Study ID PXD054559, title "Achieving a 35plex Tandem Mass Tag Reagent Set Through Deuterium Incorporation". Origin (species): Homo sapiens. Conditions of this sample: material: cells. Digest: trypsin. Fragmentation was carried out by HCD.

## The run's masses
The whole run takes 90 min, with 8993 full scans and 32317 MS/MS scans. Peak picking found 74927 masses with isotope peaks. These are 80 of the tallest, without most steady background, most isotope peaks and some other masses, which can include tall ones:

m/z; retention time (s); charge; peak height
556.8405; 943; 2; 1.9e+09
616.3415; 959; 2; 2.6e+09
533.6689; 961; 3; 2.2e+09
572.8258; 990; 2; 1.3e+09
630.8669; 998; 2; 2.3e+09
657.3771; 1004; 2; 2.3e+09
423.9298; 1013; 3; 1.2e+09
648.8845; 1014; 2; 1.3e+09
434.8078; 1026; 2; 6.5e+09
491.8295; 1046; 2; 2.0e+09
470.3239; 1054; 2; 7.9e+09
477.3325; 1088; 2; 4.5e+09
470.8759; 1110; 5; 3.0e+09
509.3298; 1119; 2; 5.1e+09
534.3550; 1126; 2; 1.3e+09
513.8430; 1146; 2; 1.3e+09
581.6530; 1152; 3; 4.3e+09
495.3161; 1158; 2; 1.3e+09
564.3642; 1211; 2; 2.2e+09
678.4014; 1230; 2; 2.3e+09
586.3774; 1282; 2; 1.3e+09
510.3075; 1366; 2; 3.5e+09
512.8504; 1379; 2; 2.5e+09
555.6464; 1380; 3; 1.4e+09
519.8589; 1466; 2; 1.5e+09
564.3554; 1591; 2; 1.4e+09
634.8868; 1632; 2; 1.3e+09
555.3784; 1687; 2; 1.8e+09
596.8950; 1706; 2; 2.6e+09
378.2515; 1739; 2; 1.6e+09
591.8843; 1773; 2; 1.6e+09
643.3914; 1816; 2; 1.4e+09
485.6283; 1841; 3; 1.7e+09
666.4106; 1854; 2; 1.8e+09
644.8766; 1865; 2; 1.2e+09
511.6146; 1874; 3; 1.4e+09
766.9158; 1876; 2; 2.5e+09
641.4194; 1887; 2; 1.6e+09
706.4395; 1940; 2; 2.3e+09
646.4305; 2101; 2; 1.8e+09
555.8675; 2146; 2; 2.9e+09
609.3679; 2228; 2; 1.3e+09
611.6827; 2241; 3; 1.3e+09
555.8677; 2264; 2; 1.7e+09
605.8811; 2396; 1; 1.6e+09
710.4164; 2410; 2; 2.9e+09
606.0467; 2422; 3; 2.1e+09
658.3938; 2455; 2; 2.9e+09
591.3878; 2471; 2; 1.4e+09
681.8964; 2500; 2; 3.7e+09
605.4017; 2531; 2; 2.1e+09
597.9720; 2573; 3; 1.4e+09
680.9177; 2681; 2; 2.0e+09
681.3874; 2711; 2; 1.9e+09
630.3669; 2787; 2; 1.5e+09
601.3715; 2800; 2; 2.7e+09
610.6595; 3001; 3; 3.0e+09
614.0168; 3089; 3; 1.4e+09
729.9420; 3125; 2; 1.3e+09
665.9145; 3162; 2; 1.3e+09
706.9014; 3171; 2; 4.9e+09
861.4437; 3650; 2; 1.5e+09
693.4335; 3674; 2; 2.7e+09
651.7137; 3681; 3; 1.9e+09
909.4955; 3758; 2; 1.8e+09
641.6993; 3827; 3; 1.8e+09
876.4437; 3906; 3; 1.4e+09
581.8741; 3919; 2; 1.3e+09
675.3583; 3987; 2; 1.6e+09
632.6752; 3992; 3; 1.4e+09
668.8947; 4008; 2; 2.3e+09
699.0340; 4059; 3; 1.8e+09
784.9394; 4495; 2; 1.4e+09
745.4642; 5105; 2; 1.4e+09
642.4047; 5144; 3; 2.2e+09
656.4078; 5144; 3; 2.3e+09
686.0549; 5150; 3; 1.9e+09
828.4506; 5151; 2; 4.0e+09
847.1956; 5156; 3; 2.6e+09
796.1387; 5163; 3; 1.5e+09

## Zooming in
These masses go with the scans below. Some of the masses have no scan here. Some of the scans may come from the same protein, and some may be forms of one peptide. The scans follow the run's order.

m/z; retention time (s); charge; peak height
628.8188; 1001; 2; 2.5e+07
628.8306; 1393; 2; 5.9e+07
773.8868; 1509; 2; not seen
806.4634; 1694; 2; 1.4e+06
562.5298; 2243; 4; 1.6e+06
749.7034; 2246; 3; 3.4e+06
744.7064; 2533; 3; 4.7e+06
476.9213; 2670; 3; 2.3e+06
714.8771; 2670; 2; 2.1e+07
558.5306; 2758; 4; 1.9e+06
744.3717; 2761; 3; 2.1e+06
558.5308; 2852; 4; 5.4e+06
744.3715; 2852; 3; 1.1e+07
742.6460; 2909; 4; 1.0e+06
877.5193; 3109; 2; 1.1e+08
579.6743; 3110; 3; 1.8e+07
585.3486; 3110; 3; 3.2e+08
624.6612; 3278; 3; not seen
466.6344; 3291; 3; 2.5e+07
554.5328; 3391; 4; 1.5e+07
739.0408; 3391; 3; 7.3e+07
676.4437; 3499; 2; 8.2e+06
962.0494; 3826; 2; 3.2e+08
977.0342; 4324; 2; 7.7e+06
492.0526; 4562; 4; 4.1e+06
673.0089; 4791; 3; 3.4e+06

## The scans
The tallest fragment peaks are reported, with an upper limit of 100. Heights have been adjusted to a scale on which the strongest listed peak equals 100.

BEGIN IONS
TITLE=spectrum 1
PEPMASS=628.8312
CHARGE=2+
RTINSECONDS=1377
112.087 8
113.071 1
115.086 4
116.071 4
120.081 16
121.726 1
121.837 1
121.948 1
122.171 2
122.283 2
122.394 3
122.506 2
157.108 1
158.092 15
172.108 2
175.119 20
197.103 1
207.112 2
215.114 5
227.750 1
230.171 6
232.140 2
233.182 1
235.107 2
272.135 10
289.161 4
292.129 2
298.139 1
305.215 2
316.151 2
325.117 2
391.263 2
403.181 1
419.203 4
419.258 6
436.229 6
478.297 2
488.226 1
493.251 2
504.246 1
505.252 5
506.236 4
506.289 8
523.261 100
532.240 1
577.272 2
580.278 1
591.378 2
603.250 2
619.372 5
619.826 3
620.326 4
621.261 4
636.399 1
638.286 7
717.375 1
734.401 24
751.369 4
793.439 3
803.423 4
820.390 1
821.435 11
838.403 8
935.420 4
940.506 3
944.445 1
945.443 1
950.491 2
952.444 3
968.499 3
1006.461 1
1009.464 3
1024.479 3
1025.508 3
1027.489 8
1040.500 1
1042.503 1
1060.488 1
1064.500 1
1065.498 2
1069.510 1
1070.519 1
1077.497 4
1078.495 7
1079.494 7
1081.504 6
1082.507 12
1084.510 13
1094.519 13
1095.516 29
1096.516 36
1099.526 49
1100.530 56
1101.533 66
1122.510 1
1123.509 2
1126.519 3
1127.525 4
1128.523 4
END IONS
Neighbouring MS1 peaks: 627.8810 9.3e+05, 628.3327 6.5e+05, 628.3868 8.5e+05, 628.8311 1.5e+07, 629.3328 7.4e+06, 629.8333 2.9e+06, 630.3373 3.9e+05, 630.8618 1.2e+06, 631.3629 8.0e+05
Proposed sequence: (+304.21)-NSLDSFGGR (secure)
From: DBIRD complex subunit ZNF326 (ZNF326, Q5BKZ1)
Fragment assignments: 175.12 y1, 232.14 y2, 289.16 y3, 436.23 y4, 523.26 y5, 638.29 y6, 751.37 y7, 838.40 y8, 419.26 b1, 506.29 b2, 619.37 b3, 734.40 b4, 821.44 b5, 968.50 b6, 157.11 y1-H2O, 158.09 y1-NH3, 215.11 y2-NH3, 272.14 y3-NH3, 419.20 y4-NH3, 505.25 y5-H2O, 506.24 y5-NH3, 621.26 y6-NH3, 820.39 y8-H2O, 717.38 b4-NH3, 803.42 b5-H2O, 950.49 b6-H2O, 391.26 a1, 478.30 a2, 591.38 a3, 793.44 a5, 940.51 a6, 619.83 parent-H2O^2, 207.11 int SF-CO, 235.11 int SF, 292.13 int SFG, 298.14 int SLD-H2O, 316.15 int SLD, 403.18 int SLDS, 112.09 R-NH3 immonium, 120.08 F immonium, 305.22 cleaved tag, 620.33 parent-H2O^2 M+1

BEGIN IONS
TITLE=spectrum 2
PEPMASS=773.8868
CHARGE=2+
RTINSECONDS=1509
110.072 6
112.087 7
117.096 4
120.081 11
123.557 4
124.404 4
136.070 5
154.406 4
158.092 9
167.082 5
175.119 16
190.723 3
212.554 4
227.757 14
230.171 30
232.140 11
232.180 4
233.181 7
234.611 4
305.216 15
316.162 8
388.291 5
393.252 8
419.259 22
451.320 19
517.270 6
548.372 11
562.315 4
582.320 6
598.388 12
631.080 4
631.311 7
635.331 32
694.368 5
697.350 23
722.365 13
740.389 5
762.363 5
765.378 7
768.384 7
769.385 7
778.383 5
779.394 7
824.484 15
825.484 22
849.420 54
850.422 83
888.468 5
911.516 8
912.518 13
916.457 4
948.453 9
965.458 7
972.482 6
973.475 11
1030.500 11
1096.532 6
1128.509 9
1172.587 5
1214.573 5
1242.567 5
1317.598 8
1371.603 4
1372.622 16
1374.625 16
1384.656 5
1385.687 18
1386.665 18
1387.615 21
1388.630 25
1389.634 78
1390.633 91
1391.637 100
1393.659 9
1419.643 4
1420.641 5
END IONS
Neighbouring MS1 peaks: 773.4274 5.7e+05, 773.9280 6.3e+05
Proposed sequence: (+304.21)-NYDAFGGPSTGR via the M+1 peak (secure)
From: DBIRD complex subunit ZNF326 (ZNF326, Q5BKZ1)
Fragment assignments: 175.12 y1, 232.14 y2, 517.27 y5, 631.31 y7, 316.16 y7^2, 778.38 y8, 849.42 y9, 419.26 b1, 582.32 b2, 697.35 b3, 768.38 b4, 972.48 b6, 158.09 y1-NH3, 740.39 a4, 112.09 R-NH3 immonium, 120.08 F immonium, 305.22 cleaved tag, 769.39 b4 M+1, 850.42 y9 M+1

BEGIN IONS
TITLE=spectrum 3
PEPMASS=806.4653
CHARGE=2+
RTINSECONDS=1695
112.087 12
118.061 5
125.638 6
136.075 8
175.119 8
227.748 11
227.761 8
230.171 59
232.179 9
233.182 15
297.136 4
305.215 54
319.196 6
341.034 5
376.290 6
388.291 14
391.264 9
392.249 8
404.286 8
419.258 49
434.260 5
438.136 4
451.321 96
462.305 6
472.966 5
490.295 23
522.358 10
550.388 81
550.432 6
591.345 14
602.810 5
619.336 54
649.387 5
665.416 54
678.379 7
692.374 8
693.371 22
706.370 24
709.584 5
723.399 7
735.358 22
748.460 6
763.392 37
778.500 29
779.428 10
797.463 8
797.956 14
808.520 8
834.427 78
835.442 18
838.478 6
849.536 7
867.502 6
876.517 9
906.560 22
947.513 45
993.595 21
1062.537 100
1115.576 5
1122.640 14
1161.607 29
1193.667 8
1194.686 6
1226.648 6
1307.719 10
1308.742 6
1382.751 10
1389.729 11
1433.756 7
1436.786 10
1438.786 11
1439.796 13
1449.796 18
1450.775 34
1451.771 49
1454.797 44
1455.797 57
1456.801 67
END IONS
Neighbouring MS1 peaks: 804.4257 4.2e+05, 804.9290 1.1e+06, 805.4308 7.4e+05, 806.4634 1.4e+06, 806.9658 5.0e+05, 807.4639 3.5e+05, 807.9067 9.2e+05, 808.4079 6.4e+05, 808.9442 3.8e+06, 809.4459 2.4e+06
Proposed sequence: (+304.21)-NAESGAIDVK(+304.21) (secure)
From: Guanine nucleotide exchange factor C9orf72 (C9orf72, Q96LT7)
Fragment assignments: 451.32 y1, 550.39 y2, 665.42 y3, 778.50 y4, 849.54 y5, 906.56 y6, 993.60 y7, 1122.64 y8, 1193.67 y9, 419.26 b1, 490.30 b2, 619.34 b3, 706.37 b4, 763.39 b5, 834.43 b6, 947.51 b7, 1062.54 b8, 1161.61 b9, 391.26 a1, 462.31 a2, 591.35 a3, 678.38 a4, 797.46 parent-H2O^2, 797.96 parent-NH3^2, 305.22 cleaved tag

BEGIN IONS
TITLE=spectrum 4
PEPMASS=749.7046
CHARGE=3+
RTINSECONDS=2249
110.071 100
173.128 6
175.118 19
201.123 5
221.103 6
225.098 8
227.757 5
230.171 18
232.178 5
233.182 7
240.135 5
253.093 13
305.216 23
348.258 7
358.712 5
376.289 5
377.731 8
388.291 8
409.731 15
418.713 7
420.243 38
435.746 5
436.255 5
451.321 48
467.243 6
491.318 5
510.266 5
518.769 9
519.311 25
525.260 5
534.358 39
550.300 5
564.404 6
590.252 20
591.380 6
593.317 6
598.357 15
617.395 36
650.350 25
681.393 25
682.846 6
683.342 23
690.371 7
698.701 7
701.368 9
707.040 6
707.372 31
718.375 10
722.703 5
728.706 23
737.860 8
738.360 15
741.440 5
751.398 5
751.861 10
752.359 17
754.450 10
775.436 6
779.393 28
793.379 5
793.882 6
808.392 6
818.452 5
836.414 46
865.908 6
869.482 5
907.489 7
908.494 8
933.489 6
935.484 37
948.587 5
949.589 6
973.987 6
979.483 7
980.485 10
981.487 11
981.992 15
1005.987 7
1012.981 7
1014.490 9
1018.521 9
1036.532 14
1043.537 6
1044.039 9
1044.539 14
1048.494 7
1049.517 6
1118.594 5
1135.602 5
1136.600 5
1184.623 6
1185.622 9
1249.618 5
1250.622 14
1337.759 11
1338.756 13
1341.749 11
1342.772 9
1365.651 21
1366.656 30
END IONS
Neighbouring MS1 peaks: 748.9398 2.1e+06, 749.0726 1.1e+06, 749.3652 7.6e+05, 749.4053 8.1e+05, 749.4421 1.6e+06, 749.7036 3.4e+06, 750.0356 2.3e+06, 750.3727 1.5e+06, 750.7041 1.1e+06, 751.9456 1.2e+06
Proposed sequence: (+304.21)-DVMEGVTVDDHM(+15.99)M(+15.99)K(+304.21) (secure)
From: DBIRD complex subunit ZNF326 (ZNF326, Q5BKZ1)
Fragment assignments: 451.32 y1, 598.36 y2, 420.24 b1, 519.31 b2, 650.35 b3, 779.39 b4, 836.41 b5, 935.48 b6, 1036.53 b7, 1135.60 b8, 1250.62 b9, 1365.65 b10, 751.86 b11^2, 534.36 y2-CH4SO, 681.39 y3-CH4SO, 818.45 y4-CH4SO, 1018.52 b7-H2O, 491.32 a2, 751.40 a4, 907.49 a6, 110.07 H immonium, 305.22 cleaved tag, 752.36 b11^2 M+1, 1136.60 b8 M+1, 1366.66 b10 M+1

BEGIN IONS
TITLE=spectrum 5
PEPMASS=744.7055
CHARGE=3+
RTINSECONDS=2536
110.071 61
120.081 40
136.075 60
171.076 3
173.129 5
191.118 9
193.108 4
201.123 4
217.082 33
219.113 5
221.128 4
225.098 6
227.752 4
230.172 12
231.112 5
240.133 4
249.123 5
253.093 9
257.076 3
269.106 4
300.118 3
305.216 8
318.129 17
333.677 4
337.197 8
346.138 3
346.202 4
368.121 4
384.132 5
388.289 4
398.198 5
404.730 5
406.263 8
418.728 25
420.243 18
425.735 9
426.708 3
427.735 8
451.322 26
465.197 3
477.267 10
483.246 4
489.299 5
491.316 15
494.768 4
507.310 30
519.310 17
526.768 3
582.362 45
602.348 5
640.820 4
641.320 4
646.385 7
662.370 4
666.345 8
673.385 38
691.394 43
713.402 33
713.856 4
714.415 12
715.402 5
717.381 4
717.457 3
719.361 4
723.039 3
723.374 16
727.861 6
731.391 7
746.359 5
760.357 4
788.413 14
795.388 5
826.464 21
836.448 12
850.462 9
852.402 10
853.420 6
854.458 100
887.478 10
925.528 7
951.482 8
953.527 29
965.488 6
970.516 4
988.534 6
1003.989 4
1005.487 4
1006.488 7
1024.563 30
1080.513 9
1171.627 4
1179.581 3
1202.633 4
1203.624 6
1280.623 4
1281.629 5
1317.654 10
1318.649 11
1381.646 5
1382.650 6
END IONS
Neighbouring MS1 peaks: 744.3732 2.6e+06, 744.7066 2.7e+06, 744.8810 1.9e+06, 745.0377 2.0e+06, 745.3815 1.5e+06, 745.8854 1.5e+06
Proposed sequence: (+304.21)-DVM(+15.99)EGVTVDDHMMK(+304.21) via the M+1 peak (secure)
From: DBIRD complex subunit ZNF326 (ZNF326, Q5BKZ1)
Fragment assignments: 451.32 y1, 582.36 y2, 713.40 y3, 850.46 y4, 425.74 y4^2, 965.49 y5, 483.25 y5^2, 1080.51 y6, 1179.58 y7, 1280.62 y8, 640.82 y8^2, 420.24 b1, 519.31 b2, 666.35 b3, 795.39 b4, 852.40 b5, 951.48 b6, 1381.65 b10, 602.35 b3-CH4SO, 731.39 b4-CH4SO, 788.41 b5-CH4SO, 887.48 b6-CH4SO, 988.53 b7-CH4SO, 1317.65 b10-CH4SO, 491.32 a2, 723.04 parent-CH4SO^3, 368.12 int DDH, 384.13 int DHM, 110.07 H immonium, 305.22 cleaved tag, 641.32 y8^2 M+1, 723.37 parent-CH4SO^3 M+1, 1281.63 y8 M+1, 1318.65 b10-CH4SO M+1, 1382.65 b10 M+1

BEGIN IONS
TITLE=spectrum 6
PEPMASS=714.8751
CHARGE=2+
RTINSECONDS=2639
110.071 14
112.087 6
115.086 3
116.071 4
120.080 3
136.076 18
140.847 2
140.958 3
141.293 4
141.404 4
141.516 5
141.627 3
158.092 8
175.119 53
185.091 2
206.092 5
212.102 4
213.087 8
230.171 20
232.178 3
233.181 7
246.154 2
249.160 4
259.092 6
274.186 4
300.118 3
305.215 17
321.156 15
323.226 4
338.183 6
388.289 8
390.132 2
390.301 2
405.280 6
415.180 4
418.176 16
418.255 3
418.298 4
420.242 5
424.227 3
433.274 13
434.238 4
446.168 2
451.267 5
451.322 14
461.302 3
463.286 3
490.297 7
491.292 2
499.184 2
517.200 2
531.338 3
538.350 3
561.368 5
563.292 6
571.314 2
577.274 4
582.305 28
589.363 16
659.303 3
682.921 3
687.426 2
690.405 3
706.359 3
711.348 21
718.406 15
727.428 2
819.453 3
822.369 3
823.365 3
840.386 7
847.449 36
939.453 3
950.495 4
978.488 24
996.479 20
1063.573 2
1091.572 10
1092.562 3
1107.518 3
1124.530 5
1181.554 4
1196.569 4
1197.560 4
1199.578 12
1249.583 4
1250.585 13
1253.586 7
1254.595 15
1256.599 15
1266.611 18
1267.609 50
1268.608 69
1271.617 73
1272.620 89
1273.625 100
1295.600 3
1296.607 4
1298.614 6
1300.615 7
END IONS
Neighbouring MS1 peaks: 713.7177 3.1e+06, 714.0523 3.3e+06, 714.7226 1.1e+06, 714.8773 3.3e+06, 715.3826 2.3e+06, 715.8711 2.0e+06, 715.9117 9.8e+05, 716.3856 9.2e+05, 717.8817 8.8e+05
Proposed sequence: (+304.21)-QGVEEMLYR (secure)
From: Condensin-2 complex subunit G2 (NCAPG2, Q86XI2)
Fragment assignments: 175.12 y1, 338.18 y2, 451.27 y3, 582.31 y4, 711.35 y5, 840.39 y6, 939.45 y7, 996.48 y8, 433.27 b1, 490.30 b2, 589.36 b3, 718.41 b4, 847.45 b5, 978.49 b6, 1091.57 b7, 158.09 y1-NH3, 321.16 y2-NH3, 434.24 y3-NH3, 823.37 y6-NH3, 405.28 a1, 561.37 a3, 819.45 a5, 950.50 a6, 1063.57 a7, 706.36 parent-NH3^2, 390.13 int EEM, 415.18 int GVEE, 112.09 R-NH3 immonium, 136.08 Y immonium, 305.22 cleaved tag

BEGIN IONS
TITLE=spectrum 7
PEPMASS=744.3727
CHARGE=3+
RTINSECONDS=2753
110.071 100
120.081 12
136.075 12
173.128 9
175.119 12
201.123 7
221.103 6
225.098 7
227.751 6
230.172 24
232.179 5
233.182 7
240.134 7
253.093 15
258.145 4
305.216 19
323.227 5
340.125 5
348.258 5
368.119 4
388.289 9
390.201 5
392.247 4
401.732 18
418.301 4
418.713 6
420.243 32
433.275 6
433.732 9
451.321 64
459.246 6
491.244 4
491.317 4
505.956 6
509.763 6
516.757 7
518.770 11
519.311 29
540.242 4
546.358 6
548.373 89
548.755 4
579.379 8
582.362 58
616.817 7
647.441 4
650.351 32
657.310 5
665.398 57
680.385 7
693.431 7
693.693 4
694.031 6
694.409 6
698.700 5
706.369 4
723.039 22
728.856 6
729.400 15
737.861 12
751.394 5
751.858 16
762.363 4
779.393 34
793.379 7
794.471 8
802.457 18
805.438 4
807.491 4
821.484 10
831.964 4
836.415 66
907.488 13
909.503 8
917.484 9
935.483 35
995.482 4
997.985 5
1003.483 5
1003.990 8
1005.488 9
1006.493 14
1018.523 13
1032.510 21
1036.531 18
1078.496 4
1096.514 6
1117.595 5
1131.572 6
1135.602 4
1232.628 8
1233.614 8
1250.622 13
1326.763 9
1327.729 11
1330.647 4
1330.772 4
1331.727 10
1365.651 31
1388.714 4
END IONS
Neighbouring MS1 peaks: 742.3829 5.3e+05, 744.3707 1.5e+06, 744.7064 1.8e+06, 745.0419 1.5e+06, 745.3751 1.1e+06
Against scan 4, the neutral mass is about 16.00 Da lighter. The peaks in common include scan 4's b5, b6, b7, b8, b9, b10, b11^2 and y1. Shifted by that mass: scan 4's y2 to 582.36.
Proposed sequence: (+304.21)-DVMEGVTVDDHM(+15.99)MK(+304.21) (secure)
From: DBIRD complex subunit ZNF326 (ZNF326, Q5BKZ1)
Fragment assignments: 451.32 y1, 582.36 y2, 729.40 y3, 433.73 y4^2, 491.24 y5^2, 1096.51 y6, 548.76 y6^2, 420.24 b1, 519.31 b2, 650.35 b3, 779.39 b4, 836.42 b5, 935.48 b6, 1036.53 b7, 1135.60 b8, 1250.62 b9, 1365.65 b10, 751.86 b11^2, 665.40 y3-CH4SO, 802.46 y4-CH4SO, 401.73 y4-CH4SO^2, 459.25 y5-CH4SO^2, 1032.51 y6-CH4SO, 1078.50 y6-H2O, 516.76 y6-CH4SO^2, 540.24 y6-NH3^2, 1131.57 y7-CH4SO, 1388.71 y10-CH4SO, 917.48 b6-H2O, 1018.52 b7-H2O, 1117.60 b8-H2O, 1232.63 b9-H2O, 392.25 a1, 491.32 a2, 751.39 a4, 907.49 a6, 723.04 parent-CH4SO^3, 173.13 int VT-CO, 201.12 int VT, 225.10 int DH-CO, 240.13 int GVT-H2O, 253.09 int DH, 258.15 int GVT, 368.12 int DDH, 110.07 H immonium, 305.22 cleaved tag

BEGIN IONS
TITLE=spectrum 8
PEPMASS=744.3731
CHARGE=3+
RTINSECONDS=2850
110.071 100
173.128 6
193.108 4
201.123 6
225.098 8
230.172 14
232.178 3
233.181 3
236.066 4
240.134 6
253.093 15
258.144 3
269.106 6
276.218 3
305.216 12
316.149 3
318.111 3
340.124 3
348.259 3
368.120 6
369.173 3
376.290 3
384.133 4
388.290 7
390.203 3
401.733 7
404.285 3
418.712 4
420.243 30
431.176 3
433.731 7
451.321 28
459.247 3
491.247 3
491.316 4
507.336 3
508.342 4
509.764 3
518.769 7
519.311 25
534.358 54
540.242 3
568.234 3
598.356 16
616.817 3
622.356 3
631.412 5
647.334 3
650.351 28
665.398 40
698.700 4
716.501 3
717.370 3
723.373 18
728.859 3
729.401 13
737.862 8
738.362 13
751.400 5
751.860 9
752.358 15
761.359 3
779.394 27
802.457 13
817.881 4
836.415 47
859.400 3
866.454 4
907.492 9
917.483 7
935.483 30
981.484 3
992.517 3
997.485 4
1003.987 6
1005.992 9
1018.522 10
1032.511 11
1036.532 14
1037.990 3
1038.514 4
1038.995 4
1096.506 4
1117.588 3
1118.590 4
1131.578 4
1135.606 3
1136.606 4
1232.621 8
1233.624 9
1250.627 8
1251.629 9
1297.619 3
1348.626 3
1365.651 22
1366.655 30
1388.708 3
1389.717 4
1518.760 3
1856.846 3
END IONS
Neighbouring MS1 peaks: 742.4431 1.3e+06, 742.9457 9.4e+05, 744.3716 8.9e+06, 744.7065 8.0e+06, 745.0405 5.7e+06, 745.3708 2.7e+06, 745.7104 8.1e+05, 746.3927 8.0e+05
Same precursor as scan 7, but 2 min later. A modification may sit on another residue here, which would move the fragments between the two sites. The peaks in common include that scan's b9, b10, b11^2, y1, y3, y4^2, y5^2 and y6.
Proposed sequence: (+304.21)-DVMEGVTVDDHMM(+15.99)K(+304.21) (secure)
From: DBIRD complex subunit ZNF326 (ZNF326, Q5BKZ1)
Fragment assignments: 451.32 y1, 598.36 y2, 729.40 y3, 866.45 y4, 433.73 y4^2, 981.48 y5, 491.25 y5^2, 1096.51 y6, 420.24 b1, 519.31 b2, 650.35 b3, 779.39 b4, 836.42 b5, 935.48 b6, 1036.53 b7, 1135.61 b8, 1250.63 b9, 1365.65 b10, 751.86 b11^2, 534.36 y2-CH4SO, 665.40 y3-CH4SO, 802.46 y4-CH4SO, 401.73 y4-CH4SO^2, 459.25 y5-CH4SO^2, 1032.51 y6-CH4SO, 540.24 y6-NH3^2, 1131.58 y7-CH4SO, 917.48 b6-H2O, 1018.52 b7-H2O, 1117.59 b8-H2O, 1232.62 b9-H2O, 491.32 a2, 622.36 a3, 751.40 a4, 907.49 a6, 738.36 parent-H2O^3, 173.13 int VT-CO, 201.12 int VT, 225.10 int DH-CO, 240.13 int GVT-H2O, 253.09 int DH, 258.14 int GVT, 269.11 int HM, 316.15 int TVD, 318.11 int MEG, 368.12 int DDH, 384.13 int DHM, 431.18 int TVDD, 110.07 H immonium, 305.22 cleaved tag, 752.36 b11^2 M+1, 1136.61 b8 M+1, 1233.62 b9-H2O M+1, 1251.63 b9 M+1, 1366.66 b10 M+1

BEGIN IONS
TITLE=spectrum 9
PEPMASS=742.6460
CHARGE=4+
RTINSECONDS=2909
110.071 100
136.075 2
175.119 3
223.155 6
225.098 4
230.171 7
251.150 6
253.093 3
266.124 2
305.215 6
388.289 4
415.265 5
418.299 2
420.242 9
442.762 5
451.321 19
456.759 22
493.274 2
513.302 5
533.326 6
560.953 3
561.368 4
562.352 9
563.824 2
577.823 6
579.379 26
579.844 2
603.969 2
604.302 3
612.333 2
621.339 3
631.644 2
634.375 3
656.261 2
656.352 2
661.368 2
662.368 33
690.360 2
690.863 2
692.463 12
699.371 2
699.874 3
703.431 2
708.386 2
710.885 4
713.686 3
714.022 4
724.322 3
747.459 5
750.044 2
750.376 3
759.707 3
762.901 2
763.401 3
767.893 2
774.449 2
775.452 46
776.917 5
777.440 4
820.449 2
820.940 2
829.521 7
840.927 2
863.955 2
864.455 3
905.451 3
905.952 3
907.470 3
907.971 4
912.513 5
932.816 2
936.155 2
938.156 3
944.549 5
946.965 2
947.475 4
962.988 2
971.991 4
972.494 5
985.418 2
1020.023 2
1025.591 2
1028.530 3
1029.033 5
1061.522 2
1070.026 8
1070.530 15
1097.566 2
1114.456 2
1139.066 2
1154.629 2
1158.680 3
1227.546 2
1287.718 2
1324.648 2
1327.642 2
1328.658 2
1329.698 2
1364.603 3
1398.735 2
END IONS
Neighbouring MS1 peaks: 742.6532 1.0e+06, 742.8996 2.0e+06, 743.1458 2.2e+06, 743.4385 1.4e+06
Proposed sequence: (+304.21)-DIELHLESSSHQETLDHIQK(+304.21) (secure)
From: DBIRD complex subunit ZNF326 (ZNF326, Q5BKZ1)
Fragment assignments: 451.32 y1, 579.38 y2, 692.46 y3, 829.52 y4, 415.27 y4^2, 944.55 y5, 1158.68 y7, 579.84 y7^2, 1287.72 y8, 708.39 y9^2, 776.92 y10^2, 820.45 y11^2, 863.96 y12^2, 907.47 y13^2, 971.99 y14^2, 1028.53 y15^2, 420.24 b1, 533.33 b2, 662.37 b3, 775.45 b4, 912.51 b5, 456.76 b5^2, 1025.59 b6, 513.30 b6^2, 1154.63 b7, 577.82 b7^2, 621.34 b8^2, 840.93 b12^2, 560.95 b12^3, 905.45 b13^2, 603.97 b13^3, 1070.03 b16^2, 713.69 b16^3, 561.37 y2-H2O, 562.35 y2-NH3, 699.87 y9-NH3^2, 962.99 y14-H2O^2, 1020.02 y15-NH3^2, 612.33 b8-H2O^2, 699.37 b10-H2O^2, 767.89 b11-H2O^2, 946.97 b14-H2O^2, 1061.52 b16-NH3^2, 634.38 a3, 747.46 a4, 223.16 int LH-CO, 225.10 int SH, 251.15 int LH, 253.09 int DH, 266.12 int HQ, 493.27 int IELH, 110.07 H immonium, 305.22 cleaved tag, 604.30 b13^3 M+1, 714.02 b16^3 M+1, 864.46 y12^2 M+1, 905.95 b13^2 M+1, 907.97 y13^2 M+1, 947.48 b14-H2O^2 M+1, 972.49 y14^2 M+1, 1029.03 y15^2 M+1, 1070.53 b16^2 M+1

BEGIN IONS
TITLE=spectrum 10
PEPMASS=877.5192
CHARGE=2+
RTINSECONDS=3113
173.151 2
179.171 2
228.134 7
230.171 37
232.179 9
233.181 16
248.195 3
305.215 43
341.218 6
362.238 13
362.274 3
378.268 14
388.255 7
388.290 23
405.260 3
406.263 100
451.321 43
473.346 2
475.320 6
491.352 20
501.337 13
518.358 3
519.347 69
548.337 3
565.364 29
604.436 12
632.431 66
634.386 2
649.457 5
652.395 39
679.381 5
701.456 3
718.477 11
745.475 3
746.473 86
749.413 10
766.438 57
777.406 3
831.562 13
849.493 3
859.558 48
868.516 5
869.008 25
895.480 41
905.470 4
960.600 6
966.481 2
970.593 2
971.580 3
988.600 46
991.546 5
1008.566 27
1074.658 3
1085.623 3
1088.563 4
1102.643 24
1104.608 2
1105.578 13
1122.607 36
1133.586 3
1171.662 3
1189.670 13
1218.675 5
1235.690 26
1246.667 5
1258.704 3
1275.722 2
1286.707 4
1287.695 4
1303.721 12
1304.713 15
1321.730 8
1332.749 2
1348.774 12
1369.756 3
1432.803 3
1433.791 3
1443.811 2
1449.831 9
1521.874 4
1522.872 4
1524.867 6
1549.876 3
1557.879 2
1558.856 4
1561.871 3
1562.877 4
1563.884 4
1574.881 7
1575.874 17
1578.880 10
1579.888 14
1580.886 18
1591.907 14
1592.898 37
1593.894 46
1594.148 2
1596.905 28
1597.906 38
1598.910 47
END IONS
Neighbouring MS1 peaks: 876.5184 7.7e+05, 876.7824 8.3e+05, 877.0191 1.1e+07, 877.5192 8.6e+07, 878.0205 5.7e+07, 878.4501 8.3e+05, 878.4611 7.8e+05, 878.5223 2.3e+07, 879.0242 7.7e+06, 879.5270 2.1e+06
Proposed sequence: (+304.21)-TILNLENSNK(+304.21) (secure)
From: Cell division cycle and apoptosis regulator protein 1 (CCAR1, Q8IX12)
Fragment assignments: 451.32 y1, 565.36 y2, 652.40 y3, 766.44 y4, 895.48 y5, 1008.57 y6, 1122.61 y7, 1235.69 y8, 1348.77 y9, 406.26 b1, 519.35 b2, 632.43 b3, 746.47 b4, 859.56 b5, 988.60 b6, 1102.64 b7, 1189.67 b8, 1303.72 b9, 548.34 y2-NH3, 634.39 y3-H2O, 749.41 y4-NH3, 991.55 y6-NH3, 1105.58 y7-NH3, 1218.68 y8-NH3, 501.34 b2-H2O, 970.59 b6-H2O, 971.58 b6-NH3, 1085.62 b7-NH3, 1171.66 b8-H2O, 378.27 a1, 491.35 a2, 604.44 a3, 718.48 a4, 831.56 a5, 960.60 a6, 1275.72 a9, 868.52 parent-H2O^2, 869.01 parent-NH3^2, 228.13 int LN, 341.22 int ILN, 305.22 cleaved tag, 1304.71 b9 M+1

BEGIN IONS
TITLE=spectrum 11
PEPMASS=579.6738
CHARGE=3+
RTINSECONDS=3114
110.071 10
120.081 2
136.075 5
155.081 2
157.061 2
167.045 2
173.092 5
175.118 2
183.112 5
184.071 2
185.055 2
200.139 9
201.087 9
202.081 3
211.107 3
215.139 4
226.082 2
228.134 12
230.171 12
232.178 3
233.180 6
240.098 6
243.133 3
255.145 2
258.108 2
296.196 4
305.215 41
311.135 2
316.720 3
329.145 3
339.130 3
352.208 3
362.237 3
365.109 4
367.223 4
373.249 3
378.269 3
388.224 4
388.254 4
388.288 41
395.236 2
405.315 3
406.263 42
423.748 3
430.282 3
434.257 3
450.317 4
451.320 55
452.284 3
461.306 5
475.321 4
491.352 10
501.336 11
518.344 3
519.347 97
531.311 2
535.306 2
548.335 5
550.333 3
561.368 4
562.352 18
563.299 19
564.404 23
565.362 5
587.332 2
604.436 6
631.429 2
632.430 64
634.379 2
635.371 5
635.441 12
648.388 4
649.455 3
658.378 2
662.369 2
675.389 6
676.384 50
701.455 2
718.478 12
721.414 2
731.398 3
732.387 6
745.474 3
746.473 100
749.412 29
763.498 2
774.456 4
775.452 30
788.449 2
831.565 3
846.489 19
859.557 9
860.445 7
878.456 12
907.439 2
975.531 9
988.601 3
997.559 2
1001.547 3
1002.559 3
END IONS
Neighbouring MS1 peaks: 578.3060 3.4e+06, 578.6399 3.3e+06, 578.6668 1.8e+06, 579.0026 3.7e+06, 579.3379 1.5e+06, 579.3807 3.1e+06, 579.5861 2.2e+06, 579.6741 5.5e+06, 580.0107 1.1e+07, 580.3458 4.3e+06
Proposed sequence: (+304.21)-TILNLENSN(-17.03)K(+304.21) (uncertain) / (+304.21)-TILNLEN(-17.03)SNK(+304.21) (outside chance)
The fragments leave the site open.
From: Cell division cycle and apoptosis regulator protein 1 (CCAR1, Q8IX12), if the peptide is right
Fragment assignments, taking the likeliest candidate: 451.32 y1, 548.34 y2, 635.37 y3, 749.41 y4, 878.46 y5, 406.26 b1, 519.35 b2, 632.43 b3, 746.47 b4, 859.56 b5, 988.60 b6, 531.31 y2-NH3, 731.40 y4-H2O, 732.39 y4-NH3, 860.45 y5-H2O, 501.34 b2-H2O, 378.27 a1, 491.35 a2, 604.44 a3, 718.48 a4, 831.57 a5, 157.06 int SN(-17.03)-CO, 167.05 int SN(-17.03)-H2O, 184.07 int NS-H2O, 185.06 int SN(-17.03), 200.14 int LN-CO, 202.08 int NS, 215.14 int LE-CO, 228.13 int LN, 243.13 int LE, 305.22 cleaved tag

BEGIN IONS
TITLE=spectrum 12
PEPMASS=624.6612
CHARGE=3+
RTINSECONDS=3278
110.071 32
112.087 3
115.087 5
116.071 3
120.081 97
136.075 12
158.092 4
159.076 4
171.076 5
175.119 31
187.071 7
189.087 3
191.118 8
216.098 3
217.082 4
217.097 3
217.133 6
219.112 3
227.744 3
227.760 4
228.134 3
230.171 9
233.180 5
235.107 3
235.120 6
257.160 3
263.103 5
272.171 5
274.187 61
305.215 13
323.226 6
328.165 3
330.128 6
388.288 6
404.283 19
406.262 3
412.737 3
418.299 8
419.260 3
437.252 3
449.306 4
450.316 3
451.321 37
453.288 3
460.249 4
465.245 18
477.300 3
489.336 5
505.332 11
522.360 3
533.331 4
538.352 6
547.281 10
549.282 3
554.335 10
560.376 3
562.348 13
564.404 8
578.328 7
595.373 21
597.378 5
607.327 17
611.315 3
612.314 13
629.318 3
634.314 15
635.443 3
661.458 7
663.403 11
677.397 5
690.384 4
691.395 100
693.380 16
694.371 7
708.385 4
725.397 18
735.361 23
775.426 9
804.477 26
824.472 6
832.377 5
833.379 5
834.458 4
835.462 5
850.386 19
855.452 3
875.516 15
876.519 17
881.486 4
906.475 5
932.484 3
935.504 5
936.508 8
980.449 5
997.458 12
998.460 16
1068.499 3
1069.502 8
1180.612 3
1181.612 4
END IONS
Proposed sequence: (+304.21)-VTGELAFDTSSADVR (secure)
From: Condensin-2 complex subunit G2 (NCAPG2, Q86XI2)
Fragment assignments: 175.12 y1, 274.19 y2, 460.25 y4, 547.28 y5, 634.31 y6, 735.36 y7, 850.39 y8, 997.46 y9, 1068.50 y10, 404.28 b1, 505.33 b2, 562.35 b3, 691.40 b4, 804.48 b5, 875.52 b6, 158.09 y1-NH3, 257.16 y2-NH3, 832.38 y8-H2O, 663.40 a4, 159.08 int TG, 171.08 int TS-H2O, 187.07 int GE, 189.09 int TS, 191.12 int AF-CO, 217.08 int DT, 219.11 int AF, 235.11 int FD-CO, 263.10 int FD, 112.09 R-NH3 immonium, 120.08 F immonium, 305.22 cleaved tag, 833.38 y8-H2O M+1

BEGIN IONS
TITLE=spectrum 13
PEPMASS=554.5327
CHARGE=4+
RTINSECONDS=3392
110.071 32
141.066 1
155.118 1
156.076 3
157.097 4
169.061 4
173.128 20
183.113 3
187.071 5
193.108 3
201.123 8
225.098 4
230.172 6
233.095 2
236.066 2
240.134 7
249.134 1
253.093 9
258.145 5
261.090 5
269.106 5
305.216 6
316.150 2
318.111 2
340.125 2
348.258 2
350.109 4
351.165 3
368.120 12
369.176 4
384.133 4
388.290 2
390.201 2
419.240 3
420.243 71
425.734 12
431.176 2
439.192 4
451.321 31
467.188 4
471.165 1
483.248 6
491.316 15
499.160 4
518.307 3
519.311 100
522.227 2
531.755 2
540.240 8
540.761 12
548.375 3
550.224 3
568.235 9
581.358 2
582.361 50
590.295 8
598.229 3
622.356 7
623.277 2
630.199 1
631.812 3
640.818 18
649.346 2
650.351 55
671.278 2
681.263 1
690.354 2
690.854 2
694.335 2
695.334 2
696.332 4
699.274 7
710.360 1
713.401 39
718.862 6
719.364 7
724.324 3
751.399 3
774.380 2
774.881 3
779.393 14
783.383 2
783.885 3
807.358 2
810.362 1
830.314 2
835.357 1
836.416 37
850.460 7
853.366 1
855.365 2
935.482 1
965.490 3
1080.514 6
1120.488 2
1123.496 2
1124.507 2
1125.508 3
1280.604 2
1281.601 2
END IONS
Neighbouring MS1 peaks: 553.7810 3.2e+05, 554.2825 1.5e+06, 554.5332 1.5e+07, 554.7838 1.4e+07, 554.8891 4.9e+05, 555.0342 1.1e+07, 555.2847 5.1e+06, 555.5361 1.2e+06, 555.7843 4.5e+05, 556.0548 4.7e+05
Compared with scan 7, this peptide measures about 15.99 Da lighter. The peaks in common include scan 7's b1, b2, b3, b4, b5, b6, y1 and y2. Shifted by that mass, divided by the ion's charge: that scan's y3 to 713.40, y4^2 to 425.73, y5^2 to 483.25, y6 to 1080.51, y6^2 to 540.76.
Proposed sequence: (+304.21)-DVMEGVTVDDHMMK(+304.21) (secure)
From: DBIRD complex subunit ZNF326 (ZNF326, Q5BKZ1)
Fragment assignments: 451.32 y1, 582.36 y2, 713.40 y3, 850.46 y4, 425.73 y4^2, 965.49 y5, 483.25 y5^2, 1080.51 y6, 540.76 y6^2, 590.30 y7^2, 640.82 y8^2, 690.35 y9^2, 718.86 y10^2, 783.38 y11^2, 420.24 b1, 519.31 b2, 650.35 b3, 779.39 b4, 836.42 b5, 935.48 b6, 531.76 y6-H2O^2, 631.81 y8-H2O^2, 774.38 y11-H2O^2, 491.32 a2, 622.36 a3, 751.40 a4, 157.10 int GV, 169.06 int EG-H2O, 173.13 int VT-CO, 183.11 int VT-H2O, 187.07 int EG, 201.12 int VT, 225.10 int DH-CO, 233.10 int ME-CO, 240.13 int GVT-H2O, 253.09 int DH, 258.15 int GVT, 261.09 int ME, 269.11 int HM, 316.15 int TVD, 318.11 int MEG, 368.12 int DDH, 384.13 int DHM, 431.18 int TVDD, 467.19 int VDDH, 499.16 int DDHM, 110.07 H immonium, 305.22 cleaved tag, 690.85 y9^2 M+1, 719.36 y10^2 M+1, 774.88 y11-H2O^2 M+1

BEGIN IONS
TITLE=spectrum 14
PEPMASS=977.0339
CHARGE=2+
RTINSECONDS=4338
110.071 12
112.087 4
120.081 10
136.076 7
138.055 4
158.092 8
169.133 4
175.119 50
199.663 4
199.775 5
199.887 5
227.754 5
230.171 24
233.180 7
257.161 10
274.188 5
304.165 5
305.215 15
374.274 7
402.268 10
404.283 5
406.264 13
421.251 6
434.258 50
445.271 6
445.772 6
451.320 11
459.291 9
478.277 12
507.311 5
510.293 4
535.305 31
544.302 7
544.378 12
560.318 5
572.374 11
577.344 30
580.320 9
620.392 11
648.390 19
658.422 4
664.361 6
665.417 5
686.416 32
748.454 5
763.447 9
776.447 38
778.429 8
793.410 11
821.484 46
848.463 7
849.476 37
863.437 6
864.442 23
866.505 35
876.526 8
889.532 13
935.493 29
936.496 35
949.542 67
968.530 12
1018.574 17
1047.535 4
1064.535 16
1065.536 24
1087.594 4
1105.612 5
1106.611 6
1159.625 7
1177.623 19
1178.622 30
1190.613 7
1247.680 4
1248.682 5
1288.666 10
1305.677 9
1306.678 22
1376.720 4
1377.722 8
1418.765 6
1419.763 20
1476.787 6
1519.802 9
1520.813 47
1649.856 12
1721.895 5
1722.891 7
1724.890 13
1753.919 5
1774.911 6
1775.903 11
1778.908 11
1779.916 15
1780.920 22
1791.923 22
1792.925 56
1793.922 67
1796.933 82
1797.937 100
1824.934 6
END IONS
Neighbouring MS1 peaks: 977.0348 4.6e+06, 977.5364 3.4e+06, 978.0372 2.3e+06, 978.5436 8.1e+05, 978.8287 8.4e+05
Proposed sequence: (+304.21)-ETLQLESAAEVGFVR (secure)
From: DNA mismatch repair protein Msh2 (MSH2, P43246)
Fragment assignments: 175.12 y1, 274.19 y2, 421.25 y3, 478.28 y4, 577.34 y5, 848.46 y8, 935.49 y9, 1064.54 y10, 1177.62 y11, 1305.68 y12, 1418.77 y13, 1519.80 y14, 434.26 b1, 535.31 b2, 648.39 b3, 776.45 b4, 889.53 b5, 1018.57 b6, 1105.61 b7, 1247.68 b9, 1376.72 b10, 158.09 y1-NH3, 257.16 y2-NH3, 560.32 y5-NH3, 1288.67 y12-NH3, 1087.59 b7-H2O, 1159.63 b8-NH3, 406.26 a1, 507.31 a2, 620.39 a3, 748.45 a4, 968.53 parent-NH3^2, 304.17 int VGF, 112.09 R-NH3 immonium, 120.08 F immonium, 305.22 cleaved tag, 1106.61 b7 M+1, 1248.68 b9 M+1

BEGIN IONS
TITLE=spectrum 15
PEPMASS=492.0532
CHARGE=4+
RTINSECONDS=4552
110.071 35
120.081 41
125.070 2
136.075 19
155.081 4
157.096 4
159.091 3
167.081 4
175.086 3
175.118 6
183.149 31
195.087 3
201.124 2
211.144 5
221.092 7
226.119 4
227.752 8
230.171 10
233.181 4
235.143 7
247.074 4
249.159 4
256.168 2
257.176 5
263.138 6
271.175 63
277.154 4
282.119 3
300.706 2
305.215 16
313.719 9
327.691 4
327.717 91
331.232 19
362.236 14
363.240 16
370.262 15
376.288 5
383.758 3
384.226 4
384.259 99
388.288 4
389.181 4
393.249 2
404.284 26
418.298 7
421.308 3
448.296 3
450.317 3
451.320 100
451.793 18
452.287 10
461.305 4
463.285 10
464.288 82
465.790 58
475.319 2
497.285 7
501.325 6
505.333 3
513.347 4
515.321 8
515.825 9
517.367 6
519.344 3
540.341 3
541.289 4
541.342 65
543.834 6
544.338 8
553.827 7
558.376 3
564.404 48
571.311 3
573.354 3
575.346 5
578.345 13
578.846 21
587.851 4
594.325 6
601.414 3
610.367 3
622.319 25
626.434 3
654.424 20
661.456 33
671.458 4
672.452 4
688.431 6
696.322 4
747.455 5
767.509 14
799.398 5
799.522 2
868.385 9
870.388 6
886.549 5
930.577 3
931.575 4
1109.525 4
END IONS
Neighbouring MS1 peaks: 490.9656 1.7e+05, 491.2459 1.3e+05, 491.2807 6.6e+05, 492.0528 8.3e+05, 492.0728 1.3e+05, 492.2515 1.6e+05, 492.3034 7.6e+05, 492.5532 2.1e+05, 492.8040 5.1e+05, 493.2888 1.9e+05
Proposed sequence: (+304.21)-VHILYVGSMPLK(+304.21) (secure)
From: Exosome complex component CSL4 (EXOSC1, Q9Y3B2)
Fragment assignments: 451.32 y1, 564.40 y2, 661.46 y3, 331.23 y3^2, 404.28 b1, 541.34 b2, 271.18 b2^2, 654.42 b3, 327.72 b3^2, 767.51 b4, 384.26 b4^2, 930.58 b5, 465.79 b5^2, 515.32 b6^2, 543.83 b7^2, 578.35 b8-H2O^2, 376.29 a1, 513.35 a2, 626.43 a3, 157.10 int VG, 183.15 int PL-CO, 211.14 int PL, 235.14 int YV-CO, 249.16 int LY-CO, 263.14 int YV, 277.15 int LY, 110.07 H immonium, 136.08 Y immonium, 305.22 cleaved tag, 515.83 b6^2 M+1, 544.34 b7^2 M+1

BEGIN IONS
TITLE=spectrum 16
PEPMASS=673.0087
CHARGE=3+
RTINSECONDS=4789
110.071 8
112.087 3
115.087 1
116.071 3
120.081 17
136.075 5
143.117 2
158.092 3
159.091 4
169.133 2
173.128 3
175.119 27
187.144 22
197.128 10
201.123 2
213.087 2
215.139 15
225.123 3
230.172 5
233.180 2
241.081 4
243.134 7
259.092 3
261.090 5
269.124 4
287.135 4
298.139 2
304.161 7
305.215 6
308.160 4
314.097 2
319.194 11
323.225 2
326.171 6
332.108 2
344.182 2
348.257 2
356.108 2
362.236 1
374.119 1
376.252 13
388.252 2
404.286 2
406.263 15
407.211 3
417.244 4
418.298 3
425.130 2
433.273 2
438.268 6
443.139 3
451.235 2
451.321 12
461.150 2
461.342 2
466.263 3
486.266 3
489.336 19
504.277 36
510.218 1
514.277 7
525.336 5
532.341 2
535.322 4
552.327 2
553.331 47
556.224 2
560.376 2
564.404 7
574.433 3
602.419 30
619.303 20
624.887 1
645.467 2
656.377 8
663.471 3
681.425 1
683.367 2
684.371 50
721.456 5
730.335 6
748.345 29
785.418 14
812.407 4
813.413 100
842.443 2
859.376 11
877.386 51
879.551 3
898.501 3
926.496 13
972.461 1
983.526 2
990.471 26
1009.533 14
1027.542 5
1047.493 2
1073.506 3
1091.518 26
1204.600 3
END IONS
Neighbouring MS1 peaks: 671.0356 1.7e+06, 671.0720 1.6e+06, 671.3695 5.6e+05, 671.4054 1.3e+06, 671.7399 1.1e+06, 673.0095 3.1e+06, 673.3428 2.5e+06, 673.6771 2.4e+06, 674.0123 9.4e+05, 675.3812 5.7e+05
Proposed sequence: (+304.21)-TFMEITLEEDSIER (secure)
From: Condensin-2 complex subunit G2 (NCAPG2, Q86XI2)
Fragment assignments: 175.12 y1, 304.16 y2, 417.24 y3, 504.28 y4, 619.30 y5, 748.35 y6, 877.39 y7, 990.47 y8, 1091.52 y9, 1204.60 y10, 406.26 b1, 553.33 b2, 684.37 b3, 813.41 b4, 926.50 b5, 1027.54 b6, 158.09 y1-NH3, 287.14 y2-NH3, 486.27 y4-H2O, 730.34 y6-H2O, 859.38 y7-H2O, 972.46 y8-H2O, 1073.51 y9-H2O, 535.32 b2-H2O, 1009.53 b6-H2O, 525.34 a2, 656.38 a3, 785.42 a4, 898.50 a5, 173.13 int SI-CO, 187.14 int IT-CO, 197.13 int IT-H2O, 201.12 int SI, 215.14 int IT, 225.12 int EI-H2O, 241.08 int EE-H2O, 243.13 int EI, 259.09 int EE, 261.09 int ME, 314.10 int EDS-H2O, 326.17 int EIT-H2O, 332.11 int EDS, 344.18 int EIT, 356.11 int EED-H2O, 374.12 int EED, 461.15 int EEDS, 112.09 R-NH3 immonium, 120.08 F immonium, 305.22 cleaved tag

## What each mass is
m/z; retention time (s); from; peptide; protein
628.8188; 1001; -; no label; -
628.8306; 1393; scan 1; (+304.21)-NSLDSFGGR; ZNF326
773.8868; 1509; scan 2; (+304.21)-NYDAFGGPSTGR via the M+1 peak; ZNF326
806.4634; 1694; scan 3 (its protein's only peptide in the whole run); (+304.21)-NAESGAIDVK(+304.21); C9orf72 (rests on one peptide)
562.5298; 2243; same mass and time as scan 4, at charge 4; (+304.21)-DVMEGVTVDDHM(+15.99)M(+15.99)K(+304.21); ZNF326
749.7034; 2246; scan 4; (+304.21)-DVMEGVTVDDHM(+15.99)M(+15.99)K(+304.21); ZNF326
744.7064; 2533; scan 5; (+304.21)-DVM(+15.99)EGVTVDDHMMK(+304.21) via the M+1 peak; ZNF326
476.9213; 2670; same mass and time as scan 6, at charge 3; (+304.21)-QGVEEMLYR; NCAPG2
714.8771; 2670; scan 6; (+304.21)-QGVEEMLYR; NCAPG2
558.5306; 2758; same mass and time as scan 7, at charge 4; (+304.21)-DVMEGVTVDDHM(+15.99)MK(+304.21); ZNF326
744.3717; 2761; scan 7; (+304.21)-DVMEGVTVDDHM(+15.99)MK(+304.21); ZNF326
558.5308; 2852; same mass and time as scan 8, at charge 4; (+304.21)-DVMEGVTVDDHMM(+15.99)K(+304.21); ZNF326
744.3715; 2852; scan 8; (+304.21)-DVMEGVTVDDHMM(+15.99)K(+304.21); ZNF326
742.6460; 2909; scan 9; (+304.21)-DIELHLESSSHQETLDHIQK(+304.21); ZNF326
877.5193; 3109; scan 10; (+304.21)-TILNLENSNK(+304.21); CCAR1
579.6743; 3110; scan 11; (+304.21)-TILNLENSN(-17.03)K(+304.21) (only a guess); CCAR1, if the peptide is right
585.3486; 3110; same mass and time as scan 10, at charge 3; (+304.21)-TILNLENSNK(+304.21); CCAR1
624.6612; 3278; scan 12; (+304.21)-VTGELAFDTSSADVR; NCAPG2
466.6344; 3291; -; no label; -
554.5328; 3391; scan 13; (+304.21)-DVMEGVTVDDHMMK(+304.21); ZNF326
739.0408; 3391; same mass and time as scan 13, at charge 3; (+304.21)-DVMEGVTVDDHMMK(+304.21); ZNF326
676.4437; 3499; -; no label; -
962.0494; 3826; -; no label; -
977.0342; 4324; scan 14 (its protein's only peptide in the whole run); (+304.21)-ETLQLESAAEVGFVR; MSH2 (rests on one peptide)
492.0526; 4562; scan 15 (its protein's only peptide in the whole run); (+304.21)-VHILYVGSMPLK(+304.21); EXOSC1 (rests on one peptide)
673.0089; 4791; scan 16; (+304.21)-TFMEITLEEDSIER; NCAPG2

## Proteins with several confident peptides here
- Scans 1, 2, 4, 5, 7, 8, 9 and 13: 4 peptides of DBIRD complex subunit ZNF326 (ZNF326, Q5BKZ1). These scans cover residues 117-125, 189-200, 326-345 and 388-401 of its 582 residues.
- Scans 6, 12 and 16: 3 peptides of Condensin-2 complex subunit G2 (NCAPG2, Q86XI2). These scans cover residues 321-329, 423-437 and 1114-1127 of its 1143 residues.